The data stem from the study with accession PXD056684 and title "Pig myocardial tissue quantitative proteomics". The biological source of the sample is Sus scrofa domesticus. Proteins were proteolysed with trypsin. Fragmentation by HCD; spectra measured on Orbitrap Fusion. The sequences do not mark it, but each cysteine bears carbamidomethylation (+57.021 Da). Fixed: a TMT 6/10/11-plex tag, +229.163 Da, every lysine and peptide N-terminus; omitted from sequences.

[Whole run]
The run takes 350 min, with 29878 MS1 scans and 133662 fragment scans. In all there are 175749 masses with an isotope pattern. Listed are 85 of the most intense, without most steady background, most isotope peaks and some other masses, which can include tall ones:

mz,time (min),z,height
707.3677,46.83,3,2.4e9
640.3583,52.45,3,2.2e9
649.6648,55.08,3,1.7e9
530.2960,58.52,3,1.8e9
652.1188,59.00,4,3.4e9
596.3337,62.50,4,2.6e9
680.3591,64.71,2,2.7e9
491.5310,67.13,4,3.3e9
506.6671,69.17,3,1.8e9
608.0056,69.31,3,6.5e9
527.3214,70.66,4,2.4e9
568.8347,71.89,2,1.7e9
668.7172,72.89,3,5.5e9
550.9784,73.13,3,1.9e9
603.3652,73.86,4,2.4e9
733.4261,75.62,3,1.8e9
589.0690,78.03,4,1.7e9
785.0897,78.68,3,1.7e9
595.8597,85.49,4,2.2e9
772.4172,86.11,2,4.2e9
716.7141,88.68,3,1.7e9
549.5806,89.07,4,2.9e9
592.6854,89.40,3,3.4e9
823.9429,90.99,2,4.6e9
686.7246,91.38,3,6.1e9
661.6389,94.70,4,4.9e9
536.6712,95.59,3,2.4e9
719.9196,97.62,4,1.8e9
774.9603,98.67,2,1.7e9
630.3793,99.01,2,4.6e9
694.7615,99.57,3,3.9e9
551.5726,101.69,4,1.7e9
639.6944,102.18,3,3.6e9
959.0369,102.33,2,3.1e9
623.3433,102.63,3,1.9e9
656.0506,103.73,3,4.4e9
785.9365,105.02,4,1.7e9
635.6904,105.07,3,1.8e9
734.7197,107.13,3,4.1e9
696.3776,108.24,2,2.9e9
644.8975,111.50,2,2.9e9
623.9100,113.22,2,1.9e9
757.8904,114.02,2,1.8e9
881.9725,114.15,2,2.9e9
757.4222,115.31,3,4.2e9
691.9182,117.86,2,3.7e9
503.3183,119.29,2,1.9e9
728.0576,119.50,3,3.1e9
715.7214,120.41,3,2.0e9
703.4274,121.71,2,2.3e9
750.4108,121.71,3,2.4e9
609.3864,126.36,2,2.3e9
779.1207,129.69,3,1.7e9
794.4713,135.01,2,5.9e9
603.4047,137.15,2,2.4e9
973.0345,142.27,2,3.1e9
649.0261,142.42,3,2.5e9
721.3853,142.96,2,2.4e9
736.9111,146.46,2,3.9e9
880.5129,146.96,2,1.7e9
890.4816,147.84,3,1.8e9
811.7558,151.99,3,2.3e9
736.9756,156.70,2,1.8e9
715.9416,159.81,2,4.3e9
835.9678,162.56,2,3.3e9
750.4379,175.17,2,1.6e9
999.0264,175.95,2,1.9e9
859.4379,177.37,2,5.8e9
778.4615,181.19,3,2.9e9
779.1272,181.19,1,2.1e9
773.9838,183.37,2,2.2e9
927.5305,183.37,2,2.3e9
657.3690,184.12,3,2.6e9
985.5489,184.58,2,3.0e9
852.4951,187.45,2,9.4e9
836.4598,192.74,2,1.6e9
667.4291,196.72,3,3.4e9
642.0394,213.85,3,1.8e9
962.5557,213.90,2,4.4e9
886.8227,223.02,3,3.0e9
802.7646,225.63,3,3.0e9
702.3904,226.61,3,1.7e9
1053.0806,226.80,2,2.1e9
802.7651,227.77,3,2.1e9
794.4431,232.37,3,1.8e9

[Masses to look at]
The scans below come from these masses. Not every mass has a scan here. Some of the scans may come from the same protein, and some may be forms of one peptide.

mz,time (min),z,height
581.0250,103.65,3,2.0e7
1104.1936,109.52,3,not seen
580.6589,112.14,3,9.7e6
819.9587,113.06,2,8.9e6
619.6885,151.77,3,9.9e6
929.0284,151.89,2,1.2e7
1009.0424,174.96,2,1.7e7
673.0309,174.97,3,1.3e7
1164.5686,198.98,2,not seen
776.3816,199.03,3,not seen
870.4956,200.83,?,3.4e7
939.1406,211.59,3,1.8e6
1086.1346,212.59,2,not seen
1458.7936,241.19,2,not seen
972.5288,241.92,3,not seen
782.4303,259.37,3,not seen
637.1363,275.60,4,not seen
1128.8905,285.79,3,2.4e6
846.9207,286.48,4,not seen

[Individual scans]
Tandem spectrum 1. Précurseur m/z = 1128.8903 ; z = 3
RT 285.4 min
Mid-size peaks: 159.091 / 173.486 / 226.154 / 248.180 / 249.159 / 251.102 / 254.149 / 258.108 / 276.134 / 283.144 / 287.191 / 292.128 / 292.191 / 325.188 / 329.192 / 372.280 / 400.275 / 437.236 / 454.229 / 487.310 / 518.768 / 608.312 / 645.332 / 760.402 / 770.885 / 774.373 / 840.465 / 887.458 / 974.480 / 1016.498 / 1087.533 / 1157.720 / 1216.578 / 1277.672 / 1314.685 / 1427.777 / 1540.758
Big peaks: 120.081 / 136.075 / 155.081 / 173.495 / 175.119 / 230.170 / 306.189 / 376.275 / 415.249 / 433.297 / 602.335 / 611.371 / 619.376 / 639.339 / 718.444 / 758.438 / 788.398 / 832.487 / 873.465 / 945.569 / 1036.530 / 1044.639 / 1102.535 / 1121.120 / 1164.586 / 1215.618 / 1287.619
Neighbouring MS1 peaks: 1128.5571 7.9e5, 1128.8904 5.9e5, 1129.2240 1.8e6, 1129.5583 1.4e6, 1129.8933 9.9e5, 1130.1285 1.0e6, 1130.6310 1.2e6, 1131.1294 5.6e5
Best match: ANPVFDYQLYFQEPGVAEAELEQNLDR
Est. probability: 0.99
Annotated peaks: 120.081 (immonium F), 136.075 (immonium Y), 175.119 (y1), 230.170 (intact tag), 254.149 (internal PGV), 325.188 (internal PGVA), 415.249 (b2), 454.229 (internal PGVAE), 611.371 (b4), 645.332 (y5), 758.438 (b5), 770.885 (y14²⁺), 774.373 (y6), 873.465 (b6), 887.458 (y7), 1016.498 (y8), 1036.530 (b7), 1087.533 (y9), 1102.535 (y19-NH3²⁺), 1164.586 (b8), 1216.578 (y10), 1277.672 (b9), 1287.619 (y11), 1540.758 (y14)

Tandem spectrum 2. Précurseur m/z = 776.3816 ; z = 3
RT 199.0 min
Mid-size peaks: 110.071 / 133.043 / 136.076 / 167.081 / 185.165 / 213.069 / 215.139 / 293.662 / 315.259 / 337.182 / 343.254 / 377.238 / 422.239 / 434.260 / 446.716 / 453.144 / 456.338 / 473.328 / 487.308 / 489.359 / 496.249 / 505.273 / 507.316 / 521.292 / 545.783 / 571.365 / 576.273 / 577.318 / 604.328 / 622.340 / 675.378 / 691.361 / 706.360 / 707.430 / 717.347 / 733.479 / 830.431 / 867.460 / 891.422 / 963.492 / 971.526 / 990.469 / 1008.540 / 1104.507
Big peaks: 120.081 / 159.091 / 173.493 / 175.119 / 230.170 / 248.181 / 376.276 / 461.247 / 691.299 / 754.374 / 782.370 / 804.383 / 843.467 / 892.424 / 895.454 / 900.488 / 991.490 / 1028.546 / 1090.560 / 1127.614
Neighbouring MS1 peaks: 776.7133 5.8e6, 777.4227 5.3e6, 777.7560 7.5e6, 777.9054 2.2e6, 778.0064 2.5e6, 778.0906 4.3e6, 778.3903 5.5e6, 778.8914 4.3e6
Best match: GFSTCILTNNWLDDSAQR
Est. probability: 0.99
Annotated peaks: 120.081 (immonium F), 133.043 (immonium C(cam)), 159.091 (immonium W), 175.119 (y1), 230.170 (intact tag), 434.260 (b2), 461.247 (y4), 521.292 (b3), 576.273 (y5), 604.328 (b4-H2O), 622.340 (b4), 691.299 (y6), 754.374 (a5), 782.370 (b5), 804.383 (y7), 867.460 (a6), 895.454 (b6), 990.469 (y8), 1008.540 (b7), 1104.507 (y9)

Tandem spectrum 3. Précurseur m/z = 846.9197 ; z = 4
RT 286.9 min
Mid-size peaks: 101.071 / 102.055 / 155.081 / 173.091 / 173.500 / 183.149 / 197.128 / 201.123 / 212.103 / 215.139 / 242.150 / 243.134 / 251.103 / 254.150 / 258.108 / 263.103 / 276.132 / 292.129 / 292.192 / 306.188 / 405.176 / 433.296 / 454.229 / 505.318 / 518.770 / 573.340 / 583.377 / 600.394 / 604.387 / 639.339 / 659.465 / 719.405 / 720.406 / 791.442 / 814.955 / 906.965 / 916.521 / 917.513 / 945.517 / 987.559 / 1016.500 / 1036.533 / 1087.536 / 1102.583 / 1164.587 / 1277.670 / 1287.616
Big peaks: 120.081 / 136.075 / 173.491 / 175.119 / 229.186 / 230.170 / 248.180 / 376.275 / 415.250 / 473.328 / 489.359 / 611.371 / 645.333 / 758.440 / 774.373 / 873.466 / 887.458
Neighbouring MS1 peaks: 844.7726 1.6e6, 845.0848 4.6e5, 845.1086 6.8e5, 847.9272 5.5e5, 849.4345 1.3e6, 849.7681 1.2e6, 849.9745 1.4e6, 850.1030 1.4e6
The same neutral mass as scan 1, in a different charge state. Shared peaks include that scan's b9, y1, y5, y6, y7, y8, y9 and y11.
Best match: ANPVFDYQLYFQEPGVAEAELEQNLDR
Est. probability: 0.99
Annotated peaks: 101.071 (immonium Q), 102.055 (immonium E), 120.081 (immonium F), 136.075 (immonium Y), 175.119 (y1), 230.170 (intact tag), 254.150 (internal PGV), 405.176 (internal FQE), 415.250 (b2), 454.229 (internal PGVAE), 583.377 (a4), 611.371 (b4), 645.333 (y5), 758.440 (b5), 774.373 (y6), 873.466 (b6), 887.458 (y7), 1016.500 (y8), 1036.533 (b7), 1087.536 (y9), 1164.587 (b8), 1277.670 (b9), 1287.616 (y11)

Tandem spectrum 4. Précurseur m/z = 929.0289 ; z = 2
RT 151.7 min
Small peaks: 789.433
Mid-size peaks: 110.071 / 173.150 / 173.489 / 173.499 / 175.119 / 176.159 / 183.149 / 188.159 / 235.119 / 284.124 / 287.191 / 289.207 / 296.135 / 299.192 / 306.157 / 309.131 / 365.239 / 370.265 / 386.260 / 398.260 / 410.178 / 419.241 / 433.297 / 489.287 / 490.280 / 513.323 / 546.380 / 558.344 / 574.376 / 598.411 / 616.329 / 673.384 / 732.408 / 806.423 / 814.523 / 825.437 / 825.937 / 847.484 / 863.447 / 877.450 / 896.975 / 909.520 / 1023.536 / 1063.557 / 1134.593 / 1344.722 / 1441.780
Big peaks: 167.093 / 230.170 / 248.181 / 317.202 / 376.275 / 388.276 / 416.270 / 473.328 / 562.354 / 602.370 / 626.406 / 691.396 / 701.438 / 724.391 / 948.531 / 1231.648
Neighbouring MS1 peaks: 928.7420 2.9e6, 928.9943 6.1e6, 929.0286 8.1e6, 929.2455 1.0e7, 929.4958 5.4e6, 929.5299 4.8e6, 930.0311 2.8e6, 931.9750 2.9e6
Best match: SVPLPADTGVEWK
Est. probability: 0.99
Annotated peaks: 230.170 (intact tag), 284.124 (internal PAD), 289.207 (a1), 317.202 (b1), 376.275 (y1), 388.276 (a2), 398.260 (b2-H2O), 416.270 (b2), 513.323 (b3), 562.354 (y2), 598.411 (a4), 616.329 (y9²⁺), 626.406 (b4), 673.384 (y3-H2O), 691.396 (y3), 847.484 (y5), 909.520 (b7), 948.531 (y6), 1063.557 (y7), 1134.593 (y8), 1231.648 (y9), 1344.722 (y10), 1441.780 (y11)

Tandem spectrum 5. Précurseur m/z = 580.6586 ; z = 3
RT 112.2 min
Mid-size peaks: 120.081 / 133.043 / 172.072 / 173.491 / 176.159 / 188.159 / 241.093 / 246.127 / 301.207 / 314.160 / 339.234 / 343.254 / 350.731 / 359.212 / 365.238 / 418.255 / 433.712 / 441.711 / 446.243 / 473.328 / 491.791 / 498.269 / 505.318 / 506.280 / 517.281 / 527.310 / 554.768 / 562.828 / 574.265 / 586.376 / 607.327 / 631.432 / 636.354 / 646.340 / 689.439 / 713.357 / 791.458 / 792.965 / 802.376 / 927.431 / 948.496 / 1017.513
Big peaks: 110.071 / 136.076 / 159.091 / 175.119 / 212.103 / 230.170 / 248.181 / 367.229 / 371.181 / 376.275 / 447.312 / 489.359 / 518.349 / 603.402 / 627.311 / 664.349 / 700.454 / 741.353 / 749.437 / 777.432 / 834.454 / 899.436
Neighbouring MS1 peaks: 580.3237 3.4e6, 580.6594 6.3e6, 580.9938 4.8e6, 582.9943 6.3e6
Best match: HMENWIPNLK
Est. probability: 0.99
Annotated peaks: 110.071 (immonium H), 159.091 (immonium W), 230.170 (intact tag), 314.160 (b3²⁺), 339.234 (a1), 350.731 (y4²⁺), 367.229 (b1), 371.181 (b4²⁺), 376.275 (y1), 489.359 (y2), 498.269 (b2), 586.376 (y3-NH3), 603.402 (y3), 627.311 (b3), 700.454 (y4), 713.357 (a4), 741.353 (b4), 899.436 (a5), 927.431 (b5)

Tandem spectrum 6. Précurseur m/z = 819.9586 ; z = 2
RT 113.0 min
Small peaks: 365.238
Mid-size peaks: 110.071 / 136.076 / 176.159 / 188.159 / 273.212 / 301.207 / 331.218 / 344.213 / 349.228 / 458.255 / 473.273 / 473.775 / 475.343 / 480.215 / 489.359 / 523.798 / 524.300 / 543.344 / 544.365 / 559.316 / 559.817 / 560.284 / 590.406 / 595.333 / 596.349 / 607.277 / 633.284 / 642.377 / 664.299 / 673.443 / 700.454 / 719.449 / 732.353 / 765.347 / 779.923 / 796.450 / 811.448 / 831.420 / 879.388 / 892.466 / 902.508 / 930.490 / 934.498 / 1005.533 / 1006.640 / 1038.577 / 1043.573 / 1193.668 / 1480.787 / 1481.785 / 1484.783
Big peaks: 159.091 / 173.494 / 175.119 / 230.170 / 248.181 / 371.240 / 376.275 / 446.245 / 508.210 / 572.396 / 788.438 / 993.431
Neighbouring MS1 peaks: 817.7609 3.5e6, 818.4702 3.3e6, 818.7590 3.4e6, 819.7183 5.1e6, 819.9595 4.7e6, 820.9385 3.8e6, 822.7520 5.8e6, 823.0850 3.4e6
Best match: TN[Deamidated]NFNVETLK
Est. probability: 0.99
Annotated peaks: 230.170 (intact tag), 331.218 (b1), 376.275 (y1), 446.245 (b2), 489.359 (y2), 560.284 (b3), 572.396 (y3-H2O), 590.406 (y3), 719.449 (y4), 811.448 (parent-NH3²⁺), 1193.668 (y8)

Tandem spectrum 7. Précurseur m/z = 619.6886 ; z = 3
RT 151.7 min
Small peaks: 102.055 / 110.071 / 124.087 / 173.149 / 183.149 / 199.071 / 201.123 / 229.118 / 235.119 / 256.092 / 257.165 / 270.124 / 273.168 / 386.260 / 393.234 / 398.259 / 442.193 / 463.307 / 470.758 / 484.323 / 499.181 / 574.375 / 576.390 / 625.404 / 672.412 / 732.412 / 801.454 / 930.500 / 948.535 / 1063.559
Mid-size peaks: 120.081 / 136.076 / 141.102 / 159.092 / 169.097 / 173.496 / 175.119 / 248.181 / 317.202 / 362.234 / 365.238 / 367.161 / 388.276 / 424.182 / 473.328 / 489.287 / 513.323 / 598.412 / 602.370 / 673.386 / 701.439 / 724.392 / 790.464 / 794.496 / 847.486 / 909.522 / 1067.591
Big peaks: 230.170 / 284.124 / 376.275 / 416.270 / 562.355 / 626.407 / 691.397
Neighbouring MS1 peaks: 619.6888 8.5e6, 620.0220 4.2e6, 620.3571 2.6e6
The same neutral mass as scan 4, at another charge and at about the same time. Shared peaks include scan 4's b4, b7, y1, y2, y3, y5, y6 and y7.
Best match: SVPLPADTGVEWK
Est. probability: 0.99
Annotated peaks: 102.055 (immonium E), 141.102 (internal PA-CO), 159.092 (immonium W), 169.097 (internal PA), 201.123 (internal VE-CO), 229.118 (internal VE), 230.170 (intact tag), 273.168 (y2-NH3²⁺), 284.124 (internal PAD), 317.202 (b1), 376.275 (y1), 388.276 (a2), 398.259 (b2-H2O), 416.270 (b2), 442.193 (internal PADTG), 513.323 (b3), 562.355 (y2), 598.412 (a4), 626.407 (b4), 673.386 (y3-H2O), 691.397 (y3), 790.464 (y4), 794.496 (b6), 847.486 (y5), 909.522 (b7), 948.535 (y6), 1063.559 (y7), 1067.591 (b9)

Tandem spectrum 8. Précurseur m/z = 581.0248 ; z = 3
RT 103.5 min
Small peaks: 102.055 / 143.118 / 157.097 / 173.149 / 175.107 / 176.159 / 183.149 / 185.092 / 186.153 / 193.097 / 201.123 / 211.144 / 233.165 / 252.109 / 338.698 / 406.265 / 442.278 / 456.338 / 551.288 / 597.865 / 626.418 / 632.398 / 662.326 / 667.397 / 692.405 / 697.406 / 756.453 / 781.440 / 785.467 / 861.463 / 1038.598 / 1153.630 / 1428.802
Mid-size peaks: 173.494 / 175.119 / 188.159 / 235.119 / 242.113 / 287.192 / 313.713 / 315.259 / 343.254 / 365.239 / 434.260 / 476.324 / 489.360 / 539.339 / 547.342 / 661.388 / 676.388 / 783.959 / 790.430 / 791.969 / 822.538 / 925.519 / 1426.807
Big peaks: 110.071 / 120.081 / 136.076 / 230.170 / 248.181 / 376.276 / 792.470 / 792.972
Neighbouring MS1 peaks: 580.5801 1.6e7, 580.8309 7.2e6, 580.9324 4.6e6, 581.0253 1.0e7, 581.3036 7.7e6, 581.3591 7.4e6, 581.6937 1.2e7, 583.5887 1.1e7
Best match: GFLNEAFKK
Est. probability: 0.99
Annotated peaks: 102.055 (immonium E), 120.081 (immonium F), 230.170 (intact tag), 287.192 (b1), 376.276 (y1), 406.265 (a2), 434.260 (b2), 476.324 (y4²⁺), 547.342 (b3), 597.865 (y6²⁺), 661.388 (b4), 790.430 (b5), 861.463 (b6)

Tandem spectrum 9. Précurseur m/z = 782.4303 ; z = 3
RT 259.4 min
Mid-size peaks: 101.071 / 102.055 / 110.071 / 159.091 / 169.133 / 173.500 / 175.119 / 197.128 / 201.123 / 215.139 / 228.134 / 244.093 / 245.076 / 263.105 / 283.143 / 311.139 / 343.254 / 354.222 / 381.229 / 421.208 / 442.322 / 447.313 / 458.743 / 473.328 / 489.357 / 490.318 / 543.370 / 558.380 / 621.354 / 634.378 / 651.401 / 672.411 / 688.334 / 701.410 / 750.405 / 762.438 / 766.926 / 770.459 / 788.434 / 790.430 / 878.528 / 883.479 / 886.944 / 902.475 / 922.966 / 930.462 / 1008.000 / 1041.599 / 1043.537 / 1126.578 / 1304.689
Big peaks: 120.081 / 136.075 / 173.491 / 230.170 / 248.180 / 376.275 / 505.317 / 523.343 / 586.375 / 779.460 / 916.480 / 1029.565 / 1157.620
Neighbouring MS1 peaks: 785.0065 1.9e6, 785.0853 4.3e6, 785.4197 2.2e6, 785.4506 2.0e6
Best match: LVTEEDIQFYVQQFK
Est. probability: 0.99
Annotated peaks: 101.071 (immonium Q), 102.055 (immonium E), 120.081 (immonium F), 136.075 (immonium Y), 201.123 (internal VT), 228.134 (internal VQ), 230.170 (intact tag), 245.076 (internal ED), 283.143 (internal FY-CO), 311.139 (internal FY), 343.254 (b1), 376.275 (y1), 442.322 (b2), 523.343 (y2), 543.370 (b3), 634.378 (y3-NH3), 651.401 (y3), 672.411 (b4), 762.438 (y4-NH3), 779.460 (y4), 878.528 (y5), 916.480 (b6), 1029.565 (b7), 1041.599 (y6), 1157.620 (b8), 1304.689 (b9)

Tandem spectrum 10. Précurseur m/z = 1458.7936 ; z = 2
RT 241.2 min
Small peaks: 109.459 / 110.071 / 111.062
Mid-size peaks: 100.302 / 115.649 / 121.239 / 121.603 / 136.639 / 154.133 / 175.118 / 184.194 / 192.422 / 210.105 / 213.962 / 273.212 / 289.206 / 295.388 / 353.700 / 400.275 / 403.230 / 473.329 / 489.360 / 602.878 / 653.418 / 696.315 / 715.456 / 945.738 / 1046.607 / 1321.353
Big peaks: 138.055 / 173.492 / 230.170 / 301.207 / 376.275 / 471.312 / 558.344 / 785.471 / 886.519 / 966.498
Best match: AVASLNTPFMPSNPNVSPMEIIK at M+1
Est. probability: 0.90
Annotated peaks: 230.170 (intact tag), 273.212 (a1), 301.207 (b1), 376.275 (y1), 400.275 (b2), 471.312 (b3), 489.360 (y2), 558.344 (b4), 653.418 (b5-H2O), 785.471 (b6), 886.519 (b7), 1046.607 (y7)

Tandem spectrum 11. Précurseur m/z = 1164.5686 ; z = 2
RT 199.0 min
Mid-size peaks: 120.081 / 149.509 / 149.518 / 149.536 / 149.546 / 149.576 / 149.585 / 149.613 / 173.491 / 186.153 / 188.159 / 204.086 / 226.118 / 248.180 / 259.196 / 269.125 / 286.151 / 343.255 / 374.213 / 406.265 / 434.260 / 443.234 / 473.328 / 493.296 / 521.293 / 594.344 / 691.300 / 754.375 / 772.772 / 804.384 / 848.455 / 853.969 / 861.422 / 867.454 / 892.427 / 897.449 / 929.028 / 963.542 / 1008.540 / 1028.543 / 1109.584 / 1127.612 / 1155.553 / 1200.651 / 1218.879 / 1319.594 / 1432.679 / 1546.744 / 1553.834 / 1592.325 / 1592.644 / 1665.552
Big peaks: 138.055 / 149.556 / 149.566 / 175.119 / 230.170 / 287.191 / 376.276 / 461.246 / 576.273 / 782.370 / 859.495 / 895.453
Best match: GFSTCILTNNWLDDSAQR at M+1
Est. probability: 0.99
Annotated peaks: 120.081 (immonium F), 175.119 (y1), 230.170 (intact tag), 259.196 (a1), 286.151 (y2-NH3), 287.191 (b1), 374.213 (y3), 406.265 (a2), 434.260 (b2), 443.234 (y4-H2O), 461.246 (y4), 493.296 (a3), 521.293 (b3), 576.273 (y5), 691.300 (y6), 754.375 (a5), 782.370 (b5), 804.384 (y7), 867.454 (a6), 895.453 (b6), 1008.540 (b7), 1109.584 (b8), 1155.553 (parent-NH3²⁺), 1319.594 (y11), 1432.679 (y12)

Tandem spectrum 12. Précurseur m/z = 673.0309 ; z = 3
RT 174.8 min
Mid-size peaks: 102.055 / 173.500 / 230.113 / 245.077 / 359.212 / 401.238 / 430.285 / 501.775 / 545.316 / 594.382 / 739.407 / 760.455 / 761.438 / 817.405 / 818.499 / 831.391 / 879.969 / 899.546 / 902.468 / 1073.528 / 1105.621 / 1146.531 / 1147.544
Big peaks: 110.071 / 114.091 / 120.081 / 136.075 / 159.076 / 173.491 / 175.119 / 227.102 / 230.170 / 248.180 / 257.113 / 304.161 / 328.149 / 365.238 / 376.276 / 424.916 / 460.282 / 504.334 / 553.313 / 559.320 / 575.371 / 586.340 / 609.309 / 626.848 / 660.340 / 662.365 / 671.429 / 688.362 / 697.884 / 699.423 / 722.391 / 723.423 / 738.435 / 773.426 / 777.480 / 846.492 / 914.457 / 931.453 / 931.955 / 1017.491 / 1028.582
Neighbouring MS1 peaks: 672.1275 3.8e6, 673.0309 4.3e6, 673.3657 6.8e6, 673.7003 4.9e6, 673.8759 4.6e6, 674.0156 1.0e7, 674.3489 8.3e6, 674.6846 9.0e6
Best match: ELGGLFVGTPEEPSLSR
Est. probability: 0.99
Annotated peaks: 102.055 (immonium E), 120.081 (immonium F), 175.119 (y1), 230.170 (intact tag), 328.149 (internal TPE), 359.212 (b1), 559.320 (y5), 586.340 (b4), 671.429 (a5), 688.362 (y6), 699.423 (b5), 817.405 (y7), 818.499 (a6), 846.492 (b6), 914.457 (y8)

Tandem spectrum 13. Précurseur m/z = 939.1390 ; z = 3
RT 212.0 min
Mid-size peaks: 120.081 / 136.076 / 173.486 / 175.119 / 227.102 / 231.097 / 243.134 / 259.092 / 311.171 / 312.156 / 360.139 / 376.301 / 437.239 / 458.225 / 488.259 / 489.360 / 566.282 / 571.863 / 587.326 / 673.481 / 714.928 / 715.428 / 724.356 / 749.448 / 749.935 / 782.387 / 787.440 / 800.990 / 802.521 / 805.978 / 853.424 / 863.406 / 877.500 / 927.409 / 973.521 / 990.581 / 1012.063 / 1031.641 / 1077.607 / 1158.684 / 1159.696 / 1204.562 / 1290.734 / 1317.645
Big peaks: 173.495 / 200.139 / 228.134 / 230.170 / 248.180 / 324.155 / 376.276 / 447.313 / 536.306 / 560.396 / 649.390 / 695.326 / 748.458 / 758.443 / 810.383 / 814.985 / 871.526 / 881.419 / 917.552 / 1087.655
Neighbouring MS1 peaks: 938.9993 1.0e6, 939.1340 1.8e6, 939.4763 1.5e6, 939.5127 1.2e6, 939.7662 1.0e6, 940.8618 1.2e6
Best match: GYGESSAPPEIEEYSLEVLCK
Est. probability: 0.99
Annotated peaks: 136.076 (immonium Y), 230.170 (intact tag), 324.155 (internal PPE), 376.276 (y1), 437.239 (internal PPEI), 536.306 (y2), 566.282 (internal PPEIE), 649.390 (y3), 695.326 (internal PPEIEE), 748.458 (y4), 782.387 (a6), 810.383 (b6), 853.424 (a7), 863.406 (b7-H2O), 877.500 (y5), 881.419 (b7), 990.581 (y6), 1077.607 (y7), 1204.562 (b10), 1317.645 (b11)

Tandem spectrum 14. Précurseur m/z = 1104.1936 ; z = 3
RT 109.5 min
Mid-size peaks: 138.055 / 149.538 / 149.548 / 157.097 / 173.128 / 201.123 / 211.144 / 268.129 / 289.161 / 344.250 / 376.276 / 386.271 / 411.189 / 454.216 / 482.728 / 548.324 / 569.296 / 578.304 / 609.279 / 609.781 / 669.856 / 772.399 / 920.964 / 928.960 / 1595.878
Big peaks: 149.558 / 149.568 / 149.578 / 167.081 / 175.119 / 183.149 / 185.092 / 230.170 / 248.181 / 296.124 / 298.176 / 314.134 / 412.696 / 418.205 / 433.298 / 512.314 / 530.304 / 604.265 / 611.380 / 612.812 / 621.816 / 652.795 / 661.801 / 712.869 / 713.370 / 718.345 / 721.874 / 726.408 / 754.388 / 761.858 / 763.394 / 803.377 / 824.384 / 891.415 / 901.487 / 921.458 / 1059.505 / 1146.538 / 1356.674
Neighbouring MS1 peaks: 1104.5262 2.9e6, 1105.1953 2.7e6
Best match: RGS[Phospho]VDTGPSSSLSTPSEPLSPASSLGEERN
Est. probability: 0.95
Annotated peaks: 230.170 (intact tag), 289.161 (y2), 296.124 (internal PSE-H2O), 298.176 (internal PLS), 314.134 (internal PSE), 386.271 (b1), 411.189 (internal PSEP), 412.696 (b5²⁺), 418.205 (y3), 454.216 (b6-H2O²⁺), 482.728 (b7-H2O²⁺), 512.314 (b3-H3PO4), 578.304 (b10-H3PO4²⁺), 604.265 (y5), 611.380 (b4-H3PO4), 621.816 (b11-H3PO4²⁺), 661.801 (b11-H2O²⁺), 718.345 (b12-H2O²⁺), 721.874 (b13-H3PO4²⁺), 726.408 (b5-H3PO4), 761.858 (b13-H2O²⁺), 772.399 (b14-H3PO4²⁺), 824.384 (b5), 891.415 (y8), 928.960 (b17-H3PO4²⁺), 1059.505 (y10), 1146.538 (y11), 1356.674 (y13)

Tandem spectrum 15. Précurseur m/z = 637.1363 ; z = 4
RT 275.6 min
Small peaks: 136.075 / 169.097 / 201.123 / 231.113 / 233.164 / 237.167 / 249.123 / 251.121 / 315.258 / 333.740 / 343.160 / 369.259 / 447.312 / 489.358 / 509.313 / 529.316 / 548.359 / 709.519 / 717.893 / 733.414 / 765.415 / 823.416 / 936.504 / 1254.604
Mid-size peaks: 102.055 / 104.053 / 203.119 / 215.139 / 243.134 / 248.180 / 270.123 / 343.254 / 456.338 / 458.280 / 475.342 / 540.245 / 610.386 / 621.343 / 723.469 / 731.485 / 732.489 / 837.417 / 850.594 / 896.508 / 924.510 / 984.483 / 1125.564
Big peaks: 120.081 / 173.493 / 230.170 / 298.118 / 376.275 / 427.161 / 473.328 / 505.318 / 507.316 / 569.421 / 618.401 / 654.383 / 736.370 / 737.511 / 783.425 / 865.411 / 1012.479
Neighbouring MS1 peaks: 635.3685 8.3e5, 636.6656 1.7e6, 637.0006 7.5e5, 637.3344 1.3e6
Best match: ILIPALMVTAENDLVLHPK
Est. probability: 0.99
Annotated peaks: 102.055 (immonium E), 104.053 (immonium M), 230.170 (intact tag), 237.167 (y2²⁺), 315.258 (a1), 343.160 (internal NDL), 343.254 (b1), 376.275 (y1), 456.338 (b2), 473.328 (y2), 569.421 (b3), 610.386 (y3), 709.519 (a5), 723.469 (y4), 733.414 (y11²⁺), 737.511 (b5), 850.594 (b6)
Apparently also in the isolation window: IDYDEFLEFMK/3 at m/z 636.67, with 458.280 (b2), 507.316 (y2), 621.343 (b3), 654.383 (y3), 736.370 (b4), 783.425 (y4), 865.411 (b5), 896.508 (y5), 1012.479 (b6), 1125.564 (b7), 1254.604 (b8)

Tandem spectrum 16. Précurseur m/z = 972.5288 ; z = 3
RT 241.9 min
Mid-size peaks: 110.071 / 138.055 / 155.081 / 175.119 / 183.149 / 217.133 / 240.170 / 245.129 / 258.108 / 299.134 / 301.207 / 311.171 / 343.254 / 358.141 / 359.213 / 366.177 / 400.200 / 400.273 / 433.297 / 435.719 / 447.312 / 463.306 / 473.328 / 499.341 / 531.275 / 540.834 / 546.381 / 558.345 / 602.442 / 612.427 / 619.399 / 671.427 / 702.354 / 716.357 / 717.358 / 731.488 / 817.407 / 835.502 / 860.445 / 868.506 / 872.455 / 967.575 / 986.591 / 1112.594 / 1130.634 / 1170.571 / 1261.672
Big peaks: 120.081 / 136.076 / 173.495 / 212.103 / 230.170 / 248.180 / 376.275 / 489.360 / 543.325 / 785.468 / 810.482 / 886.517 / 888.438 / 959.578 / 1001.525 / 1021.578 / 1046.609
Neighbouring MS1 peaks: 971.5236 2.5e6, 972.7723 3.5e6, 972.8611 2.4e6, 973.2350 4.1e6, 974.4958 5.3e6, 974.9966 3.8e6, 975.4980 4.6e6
Best match: AVASLNTPFMPSNPNVSPMEIIK
Est. probability: 0.99
Annotated peaks: 120.081 (immonium F), 230.170 (intact tag), 299.134 (internal PSN), 301.207 (b1), 311.171 (internal PNV), 358.141 (internal PME), 376.275 (y1), 400.273 (b2), 489.360 (y2), 558.345 (b4), 602.442 (y3), 671.427 (b5), 731.488 (y4), 785.468 (b6), 868.506 (b7-H2O), 886.517 (b7), 959.578 (y6), 1046.609 (y7), 1130.634 (b9), 1261.672 (b10)

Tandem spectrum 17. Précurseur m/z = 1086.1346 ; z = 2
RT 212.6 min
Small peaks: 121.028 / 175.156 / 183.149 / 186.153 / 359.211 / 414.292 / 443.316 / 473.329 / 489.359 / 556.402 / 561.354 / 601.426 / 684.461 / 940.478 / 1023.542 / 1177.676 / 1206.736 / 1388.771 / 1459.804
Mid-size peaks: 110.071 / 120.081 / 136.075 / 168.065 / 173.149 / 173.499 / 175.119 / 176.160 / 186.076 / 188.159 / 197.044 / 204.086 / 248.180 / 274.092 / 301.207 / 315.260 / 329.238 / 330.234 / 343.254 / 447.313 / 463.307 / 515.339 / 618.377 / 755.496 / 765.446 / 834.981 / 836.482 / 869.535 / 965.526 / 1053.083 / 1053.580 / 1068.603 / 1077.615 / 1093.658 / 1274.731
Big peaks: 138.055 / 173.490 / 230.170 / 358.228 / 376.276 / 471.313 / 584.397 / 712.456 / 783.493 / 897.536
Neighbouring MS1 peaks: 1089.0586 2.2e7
Best match: QLLQANPVLEAFGNAK
Est. probability: 0.99
Annotated peaks: 120.081 (immonium F), 230.170 (intact tag), 330.234 (a1), 358.228 (b1), 376.276 (y1), 443.316 (a2), 447.313 (y2), 471.313 (b2), 556.402 (a3), 561.354 (y3), 584.397 (b3), 618.377 (y4), 684.461 (a4), 712.456 (b4), 755.496 (a5), 765.446 (y5), 783.493 (b5), 836.482 (y6), 869.535 (a6), 897.536 (b6), 965.526 (y7), 1077.615 (parent-NH3²⁺), 1093.658 (b8), 1177.676 (y9), 1206.736 (b9), 1274.731 (y10), 1388.771 (y11), 1459.804 (y12)

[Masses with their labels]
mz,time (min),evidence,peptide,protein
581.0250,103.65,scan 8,GFLNEAFKK,EPHX2
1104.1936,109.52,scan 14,RGS[Phospho]VDTGPSSSLSTPSEPLSPASSLGEERN,Glycogen [starch] synthase (A0A8D0UKD8)
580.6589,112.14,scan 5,HMENWIPNLK,a variant or close relative of EPHX2
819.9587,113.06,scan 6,TN[Deamidated]NFNVETLK,Glycogen [starch] synthase (A0A8D0UKD8)
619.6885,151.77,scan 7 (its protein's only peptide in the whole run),SVPLPADTGVEWK,STBD1 (rests on one peptide)
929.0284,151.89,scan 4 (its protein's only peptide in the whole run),SVPLPADTGVEWK,STBD1 (rests on one peptide)
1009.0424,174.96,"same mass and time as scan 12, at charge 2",ELGGLFVGTPEEPSLSR,EPHX2
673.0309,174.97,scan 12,ELGGLFVGTPEEPSLSR,EPHX2
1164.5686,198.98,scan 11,GFSTCILTNNWLDDSAQR at M+1,EPHX2
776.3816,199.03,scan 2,GFSTCILTNNWLDDSAQR,EPHX2
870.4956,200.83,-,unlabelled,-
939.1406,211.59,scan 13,GYGESSAPPEIEEYSLEVLCK,EPHX2
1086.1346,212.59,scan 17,QLLQANPVLEAFGNAK,Myosin-14 isoform 2 (A0A480TBN4)
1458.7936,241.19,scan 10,AVASLNTPFMPSNPNVSPMEIIK at M+1,EPHX2
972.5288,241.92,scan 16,AVASLNTPFMPSNPNVSPMEIIK,EPHX2
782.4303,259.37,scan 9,LVTEEDIQFYVQQFK,EPHX2
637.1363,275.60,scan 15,ILIPALMVTAENDLVLHPK,EPHX2
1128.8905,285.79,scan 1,ANPVFDYQLYFQEPGVAEAELEQNLDR,EPHX2
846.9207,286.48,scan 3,ANPVFDYQLYFQEPGVAEAELEQNLDR,EPHX2

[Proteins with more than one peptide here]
- Scans 1, 2, 3, 5, 8, 9, 10, 11, 12, 13, 15 and 16: 9 peptides of Bifunctional epoxide hydrolase 2 (EPHX2, Q6Q2C2) or of its close relatives.
- Scans 6 and 14: 2 peptides of Glycogen [starch] synthase (A0A8D0UKD8). These scans cover residues 379-388 and 715-744 of its 744 residues.